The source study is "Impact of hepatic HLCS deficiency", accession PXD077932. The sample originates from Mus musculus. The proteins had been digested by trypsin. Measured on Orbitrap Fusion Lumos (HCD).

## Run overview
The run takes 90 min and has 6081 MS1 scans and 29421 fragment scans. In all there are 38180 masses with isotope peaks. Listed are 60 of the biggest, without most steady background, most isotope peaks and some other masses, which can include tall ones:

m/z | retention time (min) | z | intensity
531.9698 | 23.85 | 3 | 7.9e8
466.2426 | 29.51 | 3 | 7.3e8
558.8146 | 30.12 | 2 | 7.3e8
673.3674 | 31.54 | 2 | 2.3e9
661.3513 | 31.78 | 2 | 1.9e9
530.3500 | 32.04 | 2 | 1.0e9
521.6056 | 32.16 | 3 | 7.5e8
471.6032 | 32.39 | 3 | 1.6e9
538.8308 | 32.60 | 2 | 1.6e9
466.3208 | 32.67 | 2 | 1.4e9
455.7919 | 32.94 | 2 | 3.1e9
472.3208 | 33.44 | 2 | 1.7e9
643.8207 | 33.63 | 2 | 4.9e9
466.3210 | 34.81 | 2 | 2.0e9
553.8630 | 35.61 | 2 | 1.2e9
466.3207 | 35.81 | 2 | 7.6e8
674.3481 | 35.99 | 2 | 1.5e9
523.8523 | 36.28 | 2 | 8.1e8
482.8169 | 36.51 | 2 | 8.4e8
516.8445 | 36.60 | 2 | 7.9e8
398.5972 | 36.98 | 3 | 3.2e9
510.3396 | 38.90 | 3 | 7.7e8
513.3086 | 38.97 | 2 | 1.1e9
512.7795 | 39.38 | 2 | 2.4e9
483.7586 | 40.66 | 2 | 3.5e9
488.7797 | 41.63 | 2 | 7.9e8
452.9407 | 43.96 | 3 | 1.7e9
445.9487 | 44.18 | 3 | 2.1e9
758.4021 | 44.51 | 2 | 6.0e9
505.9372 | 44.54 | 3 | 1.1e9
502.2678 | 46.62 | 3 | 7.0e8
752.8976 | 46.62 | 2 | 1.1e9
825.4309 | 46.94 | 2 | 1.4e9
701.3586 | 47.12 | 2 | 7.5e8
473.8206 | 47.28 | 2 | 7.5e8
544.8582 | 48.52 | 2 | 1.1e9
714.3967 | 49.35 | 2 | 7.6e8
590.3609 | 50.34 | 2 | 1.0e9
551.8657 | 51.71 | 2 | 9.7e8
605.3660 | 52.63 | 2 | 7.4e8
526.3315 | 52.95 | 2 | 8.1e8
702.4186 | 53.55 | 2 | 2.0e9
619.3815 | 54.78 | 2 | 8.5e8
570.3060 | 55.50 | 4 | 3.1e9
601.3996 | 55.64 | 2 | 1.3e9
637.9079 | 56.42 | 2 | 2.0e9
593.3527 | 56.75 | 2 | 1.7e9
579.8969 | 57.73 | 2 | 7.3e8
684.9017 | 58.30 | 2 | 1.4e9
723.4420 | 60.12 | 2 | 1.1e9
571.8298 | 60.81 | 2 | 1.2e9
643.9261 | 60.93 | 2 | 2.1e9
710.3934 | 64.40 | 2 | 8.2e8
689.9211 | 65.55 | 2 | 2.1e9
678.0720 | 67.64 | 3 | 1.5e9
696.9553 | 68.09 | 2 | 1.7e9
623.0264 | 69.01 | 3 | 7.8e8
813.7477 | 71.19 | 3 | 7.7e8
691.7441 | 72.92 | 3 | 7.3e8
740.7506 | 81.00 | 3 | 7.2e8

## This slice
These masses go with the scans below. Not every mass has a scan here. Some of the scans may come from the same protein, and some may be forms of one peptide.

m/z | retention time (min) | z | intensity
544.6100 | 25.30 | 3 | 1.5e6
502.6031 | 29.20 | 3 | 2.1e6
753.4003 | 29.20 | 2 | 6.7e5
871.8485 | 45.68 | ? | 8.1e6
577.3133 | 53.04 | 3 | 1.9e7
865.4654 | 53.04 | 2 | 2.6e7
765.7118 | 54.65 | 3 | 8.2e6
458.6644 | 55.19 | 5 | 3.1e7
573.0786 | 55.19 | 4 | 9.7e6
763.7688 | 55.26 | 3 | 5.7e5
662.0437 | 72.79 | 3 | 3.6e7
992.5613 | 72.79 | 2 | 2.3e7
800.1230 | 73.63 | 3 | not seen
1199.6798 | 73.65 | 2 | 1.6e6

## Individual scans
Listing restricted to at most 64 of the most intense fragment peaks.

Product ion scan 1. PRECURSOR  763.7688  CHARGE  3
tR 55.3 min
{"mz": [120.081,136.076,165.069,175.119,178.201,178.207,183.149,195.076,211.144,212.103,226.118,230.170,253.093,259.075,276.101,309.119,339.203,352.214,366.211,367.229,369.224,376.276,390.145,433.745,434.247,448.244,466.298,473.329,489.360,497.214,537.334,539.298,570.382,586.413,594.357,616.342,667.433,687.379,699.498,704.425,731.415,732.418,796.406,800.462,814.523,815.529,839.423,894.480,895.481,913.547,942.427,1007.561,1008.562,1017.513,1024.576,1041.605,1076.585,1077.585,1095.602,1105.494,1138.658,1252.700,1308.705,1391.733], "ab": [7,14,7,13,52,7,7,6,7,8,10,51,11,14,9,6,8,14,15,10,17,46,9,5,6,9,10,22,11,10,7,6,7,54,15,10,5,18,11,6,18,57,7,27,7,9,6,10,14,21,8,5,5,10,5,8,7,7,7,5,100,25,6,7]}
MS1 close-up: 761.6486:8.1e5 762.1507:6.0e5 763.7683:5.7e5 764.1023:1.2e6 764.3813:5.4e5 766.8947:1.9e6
Candidate: (+229.16)-HVAGHYISPFHDIPLK(+229.16) 99%
Source protein: Inorganic pyrophosphatase 2, mitochondrial (Ppa2, Q91VM9)
Assigned peaks:
120.08  F immonium
136.08  Y immonium
230.17  tag ion
366.21  b5++
367.23  b1
376.28  y1
466.30  b2
489.36  y2
497.21  internal PFHD
537.33  b3
586.41  y3
594.36  b4
699.50  y4
731.42  b5
814.52  y5
894.48  b6
1007.56  b7
1008.56  b7 isotope
1076.59  b8-H2O
1077.59  b8-H2O isotope

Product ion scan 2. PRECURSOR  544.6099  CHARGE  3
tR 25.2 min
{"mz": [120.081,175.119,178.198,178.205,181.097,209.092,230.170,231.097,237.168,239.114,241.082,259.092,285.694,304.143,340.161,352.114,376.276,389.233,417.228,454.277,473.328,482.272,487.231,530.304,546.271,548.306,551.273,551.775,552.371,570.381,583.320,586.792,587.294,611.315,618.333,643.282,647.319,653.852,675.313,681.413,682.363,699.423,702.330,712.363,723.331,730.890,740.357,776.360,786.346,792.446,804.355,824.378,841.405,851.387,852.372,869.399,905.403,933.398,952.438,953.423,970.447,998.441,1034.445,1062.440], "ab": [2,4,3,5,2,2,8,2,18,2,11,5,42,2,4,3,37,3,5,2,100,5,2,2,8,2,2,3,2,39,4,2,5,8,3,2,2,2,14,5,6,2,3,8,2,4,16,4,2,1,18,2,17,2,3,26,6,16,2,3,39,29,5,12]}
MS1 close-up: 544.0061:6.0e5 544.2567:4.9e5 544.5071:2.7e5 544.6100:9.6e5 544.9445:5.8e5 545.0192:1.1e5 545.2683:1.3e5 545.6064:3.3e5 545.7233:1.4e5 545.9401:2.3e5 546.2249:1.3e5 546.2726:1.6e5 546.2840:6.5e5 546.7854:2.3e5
Candidate: RM(+15.99)LEEEEEPPK(+229.16) 99%
Source protein: Histamine N-methyltransferase (Hnmt, Q91VF2)
Assigned peaks:
230.17  tag ion
231.10  internal EE-CO
237.17  y2++
241.08  internal EE-H2O
259.09  internal EE
285.69  y3++
304.14  b2
376.28  y1
389.23  a3
417.23  b3
473.33  y2
482.27  b4-CH4SO
546.27  b4
552.37  y3-H2O
570.38  y3
611.32  b5-CH4SO
647.32  a5
675.31  b5
681.41  y4-H2O
699.42  y4
740.36  b6-CH4SO
776.36  a6
786.35  b6-H2O
804.36  b6
869.40  b7-CH4SO
905.40  a7
933.40  b7
998.44  b8-CH4SO
1034.45  a8
1062.44  b8

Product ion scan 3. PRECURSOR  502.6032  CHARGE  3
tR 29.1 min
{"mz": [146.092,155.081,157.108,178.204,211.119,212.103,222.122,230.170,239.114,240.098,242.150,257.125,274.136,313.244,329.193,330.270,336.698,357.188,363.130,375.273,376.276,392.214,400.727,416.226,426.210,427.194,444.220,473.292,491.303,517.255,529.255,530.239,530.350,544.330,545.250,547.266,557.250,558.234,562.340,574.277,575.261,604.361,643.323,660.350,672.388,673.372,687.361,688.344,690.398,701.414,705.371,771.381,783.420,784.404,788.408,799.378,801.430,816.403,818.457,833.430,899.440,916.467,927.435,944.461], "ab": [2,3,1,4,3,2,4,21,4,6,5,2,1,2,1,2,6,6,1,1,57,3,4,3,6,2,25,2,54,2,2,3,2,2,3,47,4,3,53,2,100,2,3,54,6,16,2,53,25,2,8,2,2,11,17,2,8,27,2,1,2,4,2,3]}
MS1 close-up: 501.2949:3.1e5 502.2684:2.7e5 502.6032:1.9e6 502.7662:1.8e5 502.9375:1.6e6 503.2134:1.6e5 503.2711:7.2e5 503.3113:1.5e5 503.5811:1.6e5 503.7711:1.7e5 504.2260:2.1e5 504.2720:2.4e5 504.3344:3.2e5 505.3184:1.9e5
Candidate: RAESMLQQADK(+229.16) 99%
Source protein: Plastin-3 (Pls3, Q99K51)
Assigned peaks:
211.12  b2-NH3
230.17  tag ion
242.15  internal LQ
257.13  internal QQ
329.19  a3
336.70  y4-H2O++
357.19  b3
376.28  y1
400.73  y5-H2O++
416.23  a4
426.21  b4-H2O
427.19  b4-NH3
444.22  b4
473.29  y2-H2O
491.30  y2
544.33  y3-H2O
547.27  a5
557.25  b5-H2O
558.23  b5-NH3
562.34  y3
575.26  b5
660.35  a6
672.39  y4-H2O
673.37  y4-NH3
688.34  b6
690.40  y4
788.41  a7
799.38  b7-NH3
801.43  y5-NH3
816.40  b7
818.46  y5
916.47  a8
927.44  b8-NH3
944.46  b8

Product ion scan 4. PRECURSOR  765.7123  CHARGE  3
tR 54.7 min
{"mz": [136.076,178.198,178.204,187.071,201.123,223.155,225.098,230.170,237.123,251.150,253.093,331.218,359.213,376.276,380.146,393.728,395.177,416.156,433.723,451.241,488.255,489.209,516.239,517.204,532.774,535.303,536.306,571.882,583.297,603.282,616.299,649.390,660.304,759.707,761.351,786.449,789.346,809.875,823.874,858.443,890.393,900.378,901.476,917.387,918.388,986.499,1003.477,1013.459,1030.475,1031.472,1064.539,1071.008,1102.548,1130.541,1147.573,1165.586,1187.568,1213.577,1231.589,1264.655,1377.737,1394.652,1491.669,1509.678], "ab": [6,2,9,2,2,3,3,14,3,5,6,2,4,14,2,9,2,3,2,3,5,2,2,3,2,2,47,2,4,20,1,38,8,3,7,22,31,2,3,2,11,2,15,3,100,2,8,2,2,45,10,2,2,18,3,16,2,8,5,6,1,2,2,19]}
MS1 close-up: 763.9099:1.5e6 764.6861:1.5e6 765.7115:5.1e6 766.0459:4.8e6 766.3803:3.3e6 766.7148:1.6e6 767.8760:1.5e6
Candidate: (+229.16)-EEDGEEIVTYDHLC(+57.02)K(+229.16) 99%
Source protein: Protein Churchill (Churc1, Q6DG52)
Assigned peaks:
136.08  Y immonium
187.07  internal GE
201.12  internal VT
223.16  internal HL-CO
225.10  internal DH-CO
230.17  tag ion
251.15  internal HL
253.09  internal DH
331.22  a1
359.21  b1
376.28  y1
380.15  internal TYD
393.73  y4++
416.16  internal YDH
451.24  y5++
488.26  b2
517.20  internal TYDH
532.77  y6++
536.31  y2
583.30  y7++
603.28  b3
649.39  y3
660.30  b4
759.71  p-H2O+++
761.35  a5
786.45  y4
789.35  b5
823.87  b12++
890.39  a6
900.38  b6-H2O
901.48  y5
918.39  b6
1003.48  a7
1013.46  b7-H2O
1031.47  b7
1064.54  y6
1102.55  a8
1130.54  b8
1147.57  y7-H2O
1165.59  y7
1213.58  b9-H2O
1231.59  b9
1264.66  y8
1377.74  y9
1394.65  b10
1491.67  b11-H2O
1509.68  b11

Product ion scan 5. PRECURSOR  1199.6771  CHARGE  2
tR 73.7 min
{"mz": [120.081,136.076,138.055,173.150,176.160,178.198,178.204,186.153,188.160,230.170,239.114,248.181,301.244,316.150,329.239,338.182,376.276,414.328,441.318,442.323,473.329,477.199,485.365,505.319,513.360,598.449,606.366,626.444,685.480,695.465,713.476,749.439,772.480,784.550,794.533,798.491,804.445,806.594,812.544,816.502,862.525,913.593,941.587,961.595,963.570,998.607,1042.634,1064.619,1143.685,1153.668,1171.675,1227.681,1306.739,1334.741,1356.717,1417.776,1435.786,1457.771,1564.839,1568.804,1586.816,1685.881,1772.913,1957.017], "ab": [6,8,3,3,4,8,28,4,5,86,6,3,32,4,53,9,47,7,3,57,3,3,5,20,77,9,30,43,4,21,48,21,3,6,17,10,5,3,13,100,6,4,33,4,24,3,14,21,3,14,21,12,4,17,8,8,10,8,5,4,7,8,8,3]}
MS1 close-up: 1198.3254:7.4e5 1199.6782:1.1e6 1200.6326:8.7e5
Candidate: (+229.16)-VLALSVETEYTFPLTEK(+229.16) 99%
Source protein: Large ribosomal subunit protein uL10 (Rplp0, P14869)
Assigned peaks:
120.08  F immonium
136.08  Y immonium
230.17  tag ion
301.24  a1
316.15  internal SVE
329.24  b1
376.28  y1
414.33  a2
442.32  b2
485.37  a3
505.32  y2
513.36  b3
598.45  a4
606.37  y3
626.44  b4
685.48  a5
695.47  b5-H2O
713.48  b5
784.55  a6
794.53  b6-H2O
798.49  y5-H2O
812.54  b6
816.50  y5
913.59  a7
941.59  b7
963.57  y6
1042.63  b8
1064.62  y7
1143.69  a9
1153.67  b9-H2O
1171.68  b9
1227.68  y8
1306.74  a10
1334.74  b10
1356.72  y9
1417.78  b11-H2O
1435.79  b11
1457.77  y10
1564.84  b12-H2O
1568.80  y11-H2O
1586.82  y11
1685.88  y12
1772.91  y13

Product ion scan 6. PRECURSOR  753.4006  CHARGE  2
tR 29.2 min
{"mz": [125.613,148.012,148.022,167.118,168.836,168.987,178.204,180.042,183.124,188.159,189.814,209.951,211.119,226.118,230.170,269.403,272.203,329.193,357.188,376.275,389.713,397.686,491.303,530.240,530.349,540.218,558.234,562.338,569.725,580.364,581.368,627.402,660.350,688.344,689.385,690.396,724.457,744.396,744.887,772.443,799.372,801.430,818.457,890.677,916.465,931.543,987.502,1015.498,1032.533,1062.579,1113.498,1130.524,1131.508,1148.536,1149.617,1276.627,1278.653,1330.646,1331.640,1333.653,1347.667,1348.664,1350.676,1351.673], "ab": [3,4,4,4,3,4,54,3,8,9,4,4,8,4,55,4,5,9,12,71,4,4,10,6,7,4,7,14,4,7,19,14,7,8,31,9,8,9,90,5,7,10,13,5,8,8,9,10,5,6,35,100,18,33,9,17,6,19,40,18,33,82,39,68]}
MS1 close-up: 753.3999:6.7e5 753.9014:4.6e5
Same neutral mass as scan 3, at another charge and at about the same time. Recurring here: that scan's b3, b6, y1, y2, y3, y4 and y5.
Candidate: RAESMLQQADK(+229.16) 99%
Source protein: Plastin-3 (Pls3, Q99K51)
Assigned peaks:
211.12  b2-NH3
230.17  tag ion
329.19  a3
357.19  b3
376.28  y1
491.30  y2
558.23  b5-NH3
562.34  y3
660.35  a6
688.34  b6
690.40  y4
744.40  p-H2O++
744.89  p-NH3++
799.37  b7-NH3
801.43  y5-NH3
818.46  y5
931.54  y6
987.50  a9
1015.50  b9
1062.58  y7
1113.50  b10-NH3
1130.52  b10
1149.62  y8
1278.65  y9

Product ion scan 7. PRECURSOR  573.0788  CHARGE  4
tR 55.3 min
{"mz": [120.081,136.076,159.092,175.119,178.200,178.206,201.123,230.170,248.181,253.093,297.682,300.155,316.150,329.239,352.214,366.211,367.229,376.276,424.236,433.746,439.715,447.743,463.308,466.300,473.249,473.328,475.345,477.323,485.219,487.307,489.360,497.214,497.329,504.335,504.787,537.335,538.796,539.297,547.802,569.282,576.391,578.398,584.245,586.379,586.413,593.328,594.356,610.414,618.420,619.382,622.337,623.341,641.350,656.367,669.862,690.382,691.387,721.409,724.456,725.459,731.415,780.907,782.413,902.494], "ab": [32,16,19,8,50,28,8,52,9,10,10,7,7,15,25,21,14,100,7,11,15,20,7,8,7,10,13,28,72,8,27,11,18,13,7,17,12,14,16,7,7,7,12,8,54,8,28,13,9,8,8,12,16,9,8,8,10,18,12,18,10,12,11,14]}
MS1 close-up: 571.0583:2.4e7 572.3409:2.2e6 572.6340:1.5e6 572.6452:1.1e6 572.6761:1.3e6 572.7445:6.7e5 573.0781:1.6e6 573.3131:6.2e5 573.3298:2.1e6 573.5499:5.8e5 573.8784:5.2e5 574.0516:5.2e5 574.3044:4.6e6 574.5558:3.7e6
The same neutral mass as scan 1, in a different charge state and at about the same time. The peaks in common include that scan's b2, b3, b4, b5, b5++, y1, y2 and y3.
Candidate: (+229.16)-HVAGHYISPFHDIPLK(+229.16) 99%
Source protein: Inorganic pyrophosphatase 2, mitochondrial (Ppa2, Q91VM9)
Assigned peaks:
120.08  F immonium
136.08  Y immonium
230.17  tag ion
297.68  b4++
366.21  b5++
367.23  b1
376.28  y1
447.74  b6++
466.30  b2
489.36  y2
497.21  internal PFHD
537.34  b3
538.80  b8-H2O++
539.30  b8-H2O++ isotope
547.80  b8++
586.41  y3
594.36  b4
669.86  b10++
731.42  b5

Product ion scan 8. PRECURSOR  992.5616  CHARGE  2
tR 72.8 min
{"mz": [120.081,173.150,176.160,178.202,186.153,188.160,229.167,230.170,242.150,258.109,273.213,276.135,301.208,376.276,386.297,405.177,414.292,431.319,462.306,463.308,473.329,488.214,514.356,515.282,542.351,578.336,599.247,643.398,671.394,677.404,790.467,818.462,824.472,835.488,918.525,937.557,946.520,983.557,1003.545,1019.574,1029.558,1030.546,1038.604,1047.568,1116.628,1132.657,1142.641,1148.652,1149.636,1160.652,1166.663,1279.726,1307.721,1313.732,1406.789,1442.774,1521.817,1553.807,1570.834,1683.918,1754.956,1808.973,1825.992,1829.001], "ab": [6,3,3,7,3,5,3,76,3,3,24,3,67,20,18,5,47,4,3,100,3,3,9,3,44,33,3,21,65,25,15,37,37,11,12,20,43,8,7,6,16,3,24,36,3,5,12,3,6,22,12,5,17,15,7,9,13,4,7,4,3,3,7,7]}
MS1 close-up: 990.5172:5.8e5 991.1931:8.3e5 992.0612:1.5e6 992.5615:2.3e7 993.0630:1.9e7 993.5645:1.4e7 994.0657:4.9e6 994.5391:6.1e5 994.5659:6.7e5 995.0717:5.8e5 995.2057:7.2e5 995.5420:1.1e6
Candidate: (+229.16)-AIQEFQTLFVDSK(+229.16) 99%
Source protein: Acyl-coenzyme A thioesterase THEM4 (Them4, Q3UUI3)
Assigned peaks:
120.08  F immonium
230.17  tag ion
242.15  internal IQ
258.11  internal QE
273.21  a1
276.14  internal FQ
301.21  b1
376.28  y1
386.30  a2
405.18  internal QEF
414.29  b2
463.31  y2
514.36  a3
542.35  b3
578.34  y3
643.40  a4
671.39  b4
677.40  y4
790.47  a5
818.46  b5
824.47  y5
918.53  a6
937.56  y6
946.52  b6
983.56  p-H2O++
1019.57  a7
1029.56  b7-H2O
1030.55  b7-NH3
1038.60  y7
1047.57  b7
1132.66  a8
1142.64  b8-H2O
1148.65  y8-H2O
1149.64  y8-NH3
1160.65  b8
1166.66  y8
1279.73  a9
1307.72  b9
1313.73  y9
1406.79  b10
1442.77  y10
1521.82  b11
1553.81  y11-NH3
1570.83  y11
1683.92  y12

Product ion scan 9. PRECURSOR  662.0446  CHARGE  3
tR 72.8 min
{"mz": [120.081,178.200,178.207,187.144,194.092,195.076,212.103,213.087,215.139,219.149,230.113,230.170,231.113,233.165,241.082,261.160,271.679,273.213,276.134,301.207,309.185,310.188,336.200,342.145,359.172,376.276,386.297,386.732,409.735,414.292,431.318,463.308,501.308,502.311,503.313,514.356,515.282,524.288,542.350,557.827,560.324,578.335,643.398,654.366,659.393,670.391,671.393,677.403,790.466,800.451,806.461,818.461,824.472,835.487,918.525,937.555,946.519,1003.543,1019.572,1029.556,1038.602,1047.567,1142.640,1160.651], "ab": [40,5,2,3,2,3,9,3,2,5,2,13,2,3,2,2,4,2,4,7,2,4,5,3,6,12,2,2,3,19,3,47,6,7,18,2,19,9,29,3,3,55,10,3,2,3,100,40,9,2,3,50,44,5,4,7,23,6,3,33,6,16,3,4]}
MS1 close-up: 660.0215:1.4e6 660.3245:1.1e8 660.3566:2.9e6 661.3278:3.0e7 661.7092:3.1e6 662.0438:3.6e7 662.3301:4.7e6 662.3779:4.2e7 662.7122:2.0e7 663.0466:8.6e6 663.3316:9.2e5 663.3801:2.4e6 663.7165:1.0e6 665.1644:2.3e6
Same neutral mass as scan 8, at another charge and at about the same time. Recurring here: that scan's b8, y1, y2, y3, y4, y5, y6 and y7.
Candidate: (+229.16)-AIQEFQTLFVDSK(+229.16) 99%
Source protein: Acyl-coenzyme A thioesterase THEM4 (Them4, Q3UUI3)
Assigned peaks:
120.08  F immonium
187.14  internal TL-CO
212.10  internal QT-H2O
215.14  internal TL
230.11  internal QT
230.17  tag ion
233.17  internal LF-CO
261.16  internal LF
273.21  a1
276.13  internal FQ
301.21  b1
376.28  y1
386.30  a2
414.29  b2
463.31  y2
514.36  a3
542.35  b3
560.32  y3-H2O
578.34  y3
643.40  a4
654.37  b4-NH3
659.39  y4-H2O
671.39  b4
677.40  y4
790.47  a5
800.45  b5-H2O
806.46  y5-H2O
818.46  b5
824.47  y5
918.53  a6
937.56  y6
946.52  b6
1019.57  a7
1029.56  b7-H2O
1038.60  y7
1047.57  b7
1142.64  b8-H2O
1160.65  b8

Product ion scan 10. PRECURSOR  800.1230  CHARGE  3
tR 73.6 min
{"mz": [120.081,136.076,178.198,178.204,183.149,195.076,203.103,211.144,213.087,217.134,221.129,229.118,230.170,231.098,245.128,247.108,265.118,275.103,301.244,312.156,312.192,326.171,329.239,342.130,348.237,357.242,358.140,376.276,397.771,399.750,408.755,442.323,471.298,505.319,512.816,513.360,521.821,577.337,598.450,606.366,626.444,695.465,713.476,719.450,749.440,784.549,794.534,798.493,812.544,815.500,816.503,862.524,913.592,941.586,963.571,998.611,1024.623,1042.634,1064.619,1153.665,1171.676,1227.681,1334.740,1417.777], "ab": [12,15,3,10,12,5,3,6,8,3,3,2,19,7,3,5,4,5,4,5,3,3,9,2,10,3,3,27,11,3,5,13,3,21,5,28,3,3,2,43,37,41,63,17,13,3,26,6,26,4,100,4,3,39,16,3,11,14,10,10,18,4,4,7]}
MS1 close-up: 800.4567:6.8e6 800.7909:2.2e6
The same neutral mass as scan 5, in a different charge state and at about the same time. The peaks in common include that scan's b10, y1, y2, y3, y5, y6, y7 and y8.
Candidate: (+229.16)-VLALSVETEYTFPLTEK(+229.16) 99%
Source protein: Large ribosomal subunit protein uL10 (Rplp0, P14869)
Assigned peaks:
120.08  F immonium
136.08  Y immonium
183.15  internal PL-CO
203.10  internal ET-CO
211.14  internal PL
213.09  internal ET-H2O
217.13  internal FP-CO
229.12  internal VE
230.17  tag ion
231.10  internal ET
245.13  internal FP
247.11  internal YT-H2O
265.12  internal YT
301.24  a1
312.19  internal PLT
329.24  b1
376.28  y1
399.75  y5-H2O++
408.76  y5++
442.32  b2
505.32  y2
513.36  b3
598.45  a4
606.37  y3
626.44  b4
695.47  b5-H2O
713.48  b5
719.45  y4
784.55  a6
794.53  b6-H2O
798.49  y5-H2O
812.54  b6
816.50  y5
913.59  a7
941.59  b7
963.57  y6
1024.62  b8-H2O
1042.63  b8
1064.62  y7
1153.67  b9-H2O
1171.68  b9
1227.68  y8
1334.74  b10
1417.78  b11-H2O

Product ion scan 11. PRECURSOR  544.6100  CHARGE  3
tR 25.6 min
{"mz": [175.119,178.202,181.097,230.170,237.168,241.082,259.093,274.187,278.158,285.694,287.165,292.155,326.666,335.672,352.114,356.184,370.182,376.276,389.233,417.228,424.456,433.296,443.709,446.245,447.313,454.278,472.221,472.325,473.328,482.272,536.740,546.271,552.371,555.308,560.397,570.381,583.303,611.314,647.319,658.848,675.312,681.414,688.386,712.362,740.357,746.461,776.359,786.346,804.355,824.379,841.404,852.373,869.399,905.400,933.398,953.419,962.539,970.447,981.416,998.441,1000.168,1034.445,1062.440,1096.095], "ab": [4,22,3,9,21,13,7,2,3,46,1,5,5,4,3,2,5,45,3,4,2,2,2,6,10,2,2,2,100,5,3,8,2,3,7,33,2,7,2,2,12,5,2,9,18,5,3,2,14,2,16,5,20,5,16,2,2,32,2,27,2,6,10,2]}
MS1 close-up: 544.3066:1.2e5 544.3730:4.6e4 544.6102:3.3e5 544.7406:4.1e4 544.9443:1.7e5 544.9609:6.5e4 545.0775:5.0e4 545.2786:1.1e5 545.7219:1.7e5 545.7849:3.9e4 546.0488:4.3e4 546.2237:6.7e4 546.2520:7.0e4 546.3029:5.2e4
The same precursor as scan 2 and at about the same time. Shared peaks include scan 2's b6, b7, b8, y1, y2, y2++, y3 and y3++.
Candidate: RM(+15.99)LEEEEEPPK(+229.16) 99%
Source protein: Histamine N-methyltransferase (Hnmt, Q91VF2)
Assigned peaks:
230.17  tag ion
237.17  y2++
241.08  internal EE-H2O
259.09  internal EE
285.69  y3++
376.28  y1
389.23  a3
417.23  b3
473.33  y2
482.27  b4-CH4SO
546.27  b4
552.37  y3-H2O
570.38  y3
611.31  b5-CH4SO
647.32  a5
675.31  b5
681.41  y4-H2O
740.36  b6-CH4SO
776.36  a6
786.35  b6-H2O
804.36  b6
869.40  b7-CH4SO
905.40  a7
933.40  b7
998.44  b8-CH4SO
1034.45  a8
1062.44  b8

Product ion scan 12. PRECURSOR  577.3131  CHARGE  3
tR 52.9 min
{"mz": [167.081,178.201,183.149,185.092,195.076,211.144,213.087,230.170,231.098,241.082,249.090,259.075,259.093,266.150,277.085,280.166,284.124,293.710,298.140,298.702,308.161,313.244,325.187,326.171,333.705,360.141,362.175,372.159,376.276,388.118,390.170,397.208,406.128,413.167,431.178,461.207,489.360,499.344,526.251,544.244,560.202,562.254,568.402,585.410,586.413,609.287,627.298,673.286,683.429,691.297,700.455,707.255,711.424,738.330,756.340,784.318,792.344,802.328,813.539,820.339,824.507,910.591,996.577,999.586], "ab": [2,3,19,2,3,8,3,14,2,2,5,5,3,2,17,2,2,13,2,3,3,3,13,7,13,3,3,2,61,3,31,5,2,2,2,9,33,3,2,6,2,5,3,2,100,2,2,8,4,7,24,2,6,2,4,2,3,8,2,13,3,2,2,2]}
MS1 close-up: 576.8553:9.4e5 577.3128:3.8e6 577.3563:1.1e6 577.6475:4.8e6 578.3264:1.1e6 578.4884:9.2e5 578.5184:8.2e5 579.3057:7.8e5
Candidate: M(+15.99)EIATEEPLNPIK(+229.16) 99%
Source protein: Inorganic pyrophosphatase 2, mitochondrial (Ppa2, Q91VM9)
Assigned peaks:
183.15  internal PL-CO
211.14  internal PL
213.09  b2-CH4SO
230.17  tag ion
231.10  internal TE
241.08  internal EE-H2O
249.09  a2
259.08  b2-H2O
259.09  internal EE
277.09  b2
293.71  y3++
325.19  internal PLN
326.17  b3-CH4SO
360.14  internal TEE
362.18  a3
372.16  b3-H2O
376.28  y1
390.17  b3
397.21  b4-CH4SO
431.18  internal ATEE
461.21  b4
489.36  y2
544.24  b5-H2O
562.25  b5
568.40  y3-H2O
586.41  y3
627.30  b6-CH4SO
673.29  b6-H2O
683.43  y4-NH3
691.30  b6
700.46  y4
756.34  b7-CH4SO
792.34  a7
802.33  b7-H2O
813.54  y5
820.34  b7
910.59  y6

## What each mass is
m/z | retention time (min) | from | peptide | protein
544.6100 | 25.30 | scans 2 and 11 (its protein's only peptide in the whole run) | RM(+15.99)LEEEEEPPK(+229.16) | Hnmt (rests on one peptide)
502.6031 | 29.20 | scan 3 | RAESMLQQADK(+229.16) | Pls3
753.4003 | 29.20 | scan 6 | RAESMLQQADK(+229.16) | Pls3
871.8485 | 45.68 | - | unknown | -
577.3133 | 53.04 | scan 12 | M(+15.99)EIATEEPLNPIK(+229.16) | Ppa2
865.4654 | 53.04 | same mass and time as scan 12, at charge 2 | M(+15.99)EIATEEPLNPIK(+229.16) | Ppa2
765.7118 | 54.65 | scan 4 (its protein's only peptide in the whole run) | (+229.16)-EEDGEEIVTYDHLC(+57.02)K(+229.16) | Churc1 (rests on one peptide)
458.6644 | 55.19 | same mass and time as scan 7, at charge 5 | (+229.16)-HVAGHYISPFHDIPLK(+229.16) | Ppa2
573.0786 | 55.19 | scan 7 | (+229.16)-HVAGHYISPFHDIPLK(+229.16) | Ppa2
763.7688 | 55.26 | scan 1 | (+229.16)-HVAGHYISPFHDIPLK(+229.16) | Ppa2
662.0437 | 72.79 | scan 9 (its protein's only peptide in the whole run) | (+229.16)-AIQEFQTLFVDSK(+229.16) | Them4 (rests on one peptide)
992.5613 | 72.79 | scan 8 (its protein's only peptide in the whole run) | (+229.16)-AIQEFQTLFVDSK(+229.16) | Them4 (rests on one peptide)
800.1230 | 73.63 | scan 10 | (+229.16)-VLALSVETEYTFPLTEK(+229.16) | Rplp0
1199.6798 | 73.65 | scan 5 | (+229.16)-VLALSVETEYTFPLTEK(+229.16) | Rplp0

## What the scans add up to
- Scans 1, 7 and 12: 2 peptides of Inorganic pyrophosphatase 2, mitochondrial (Ppa2, Q91VM9). These scans cover residues 49-64 and 101-113 of its 330 residues.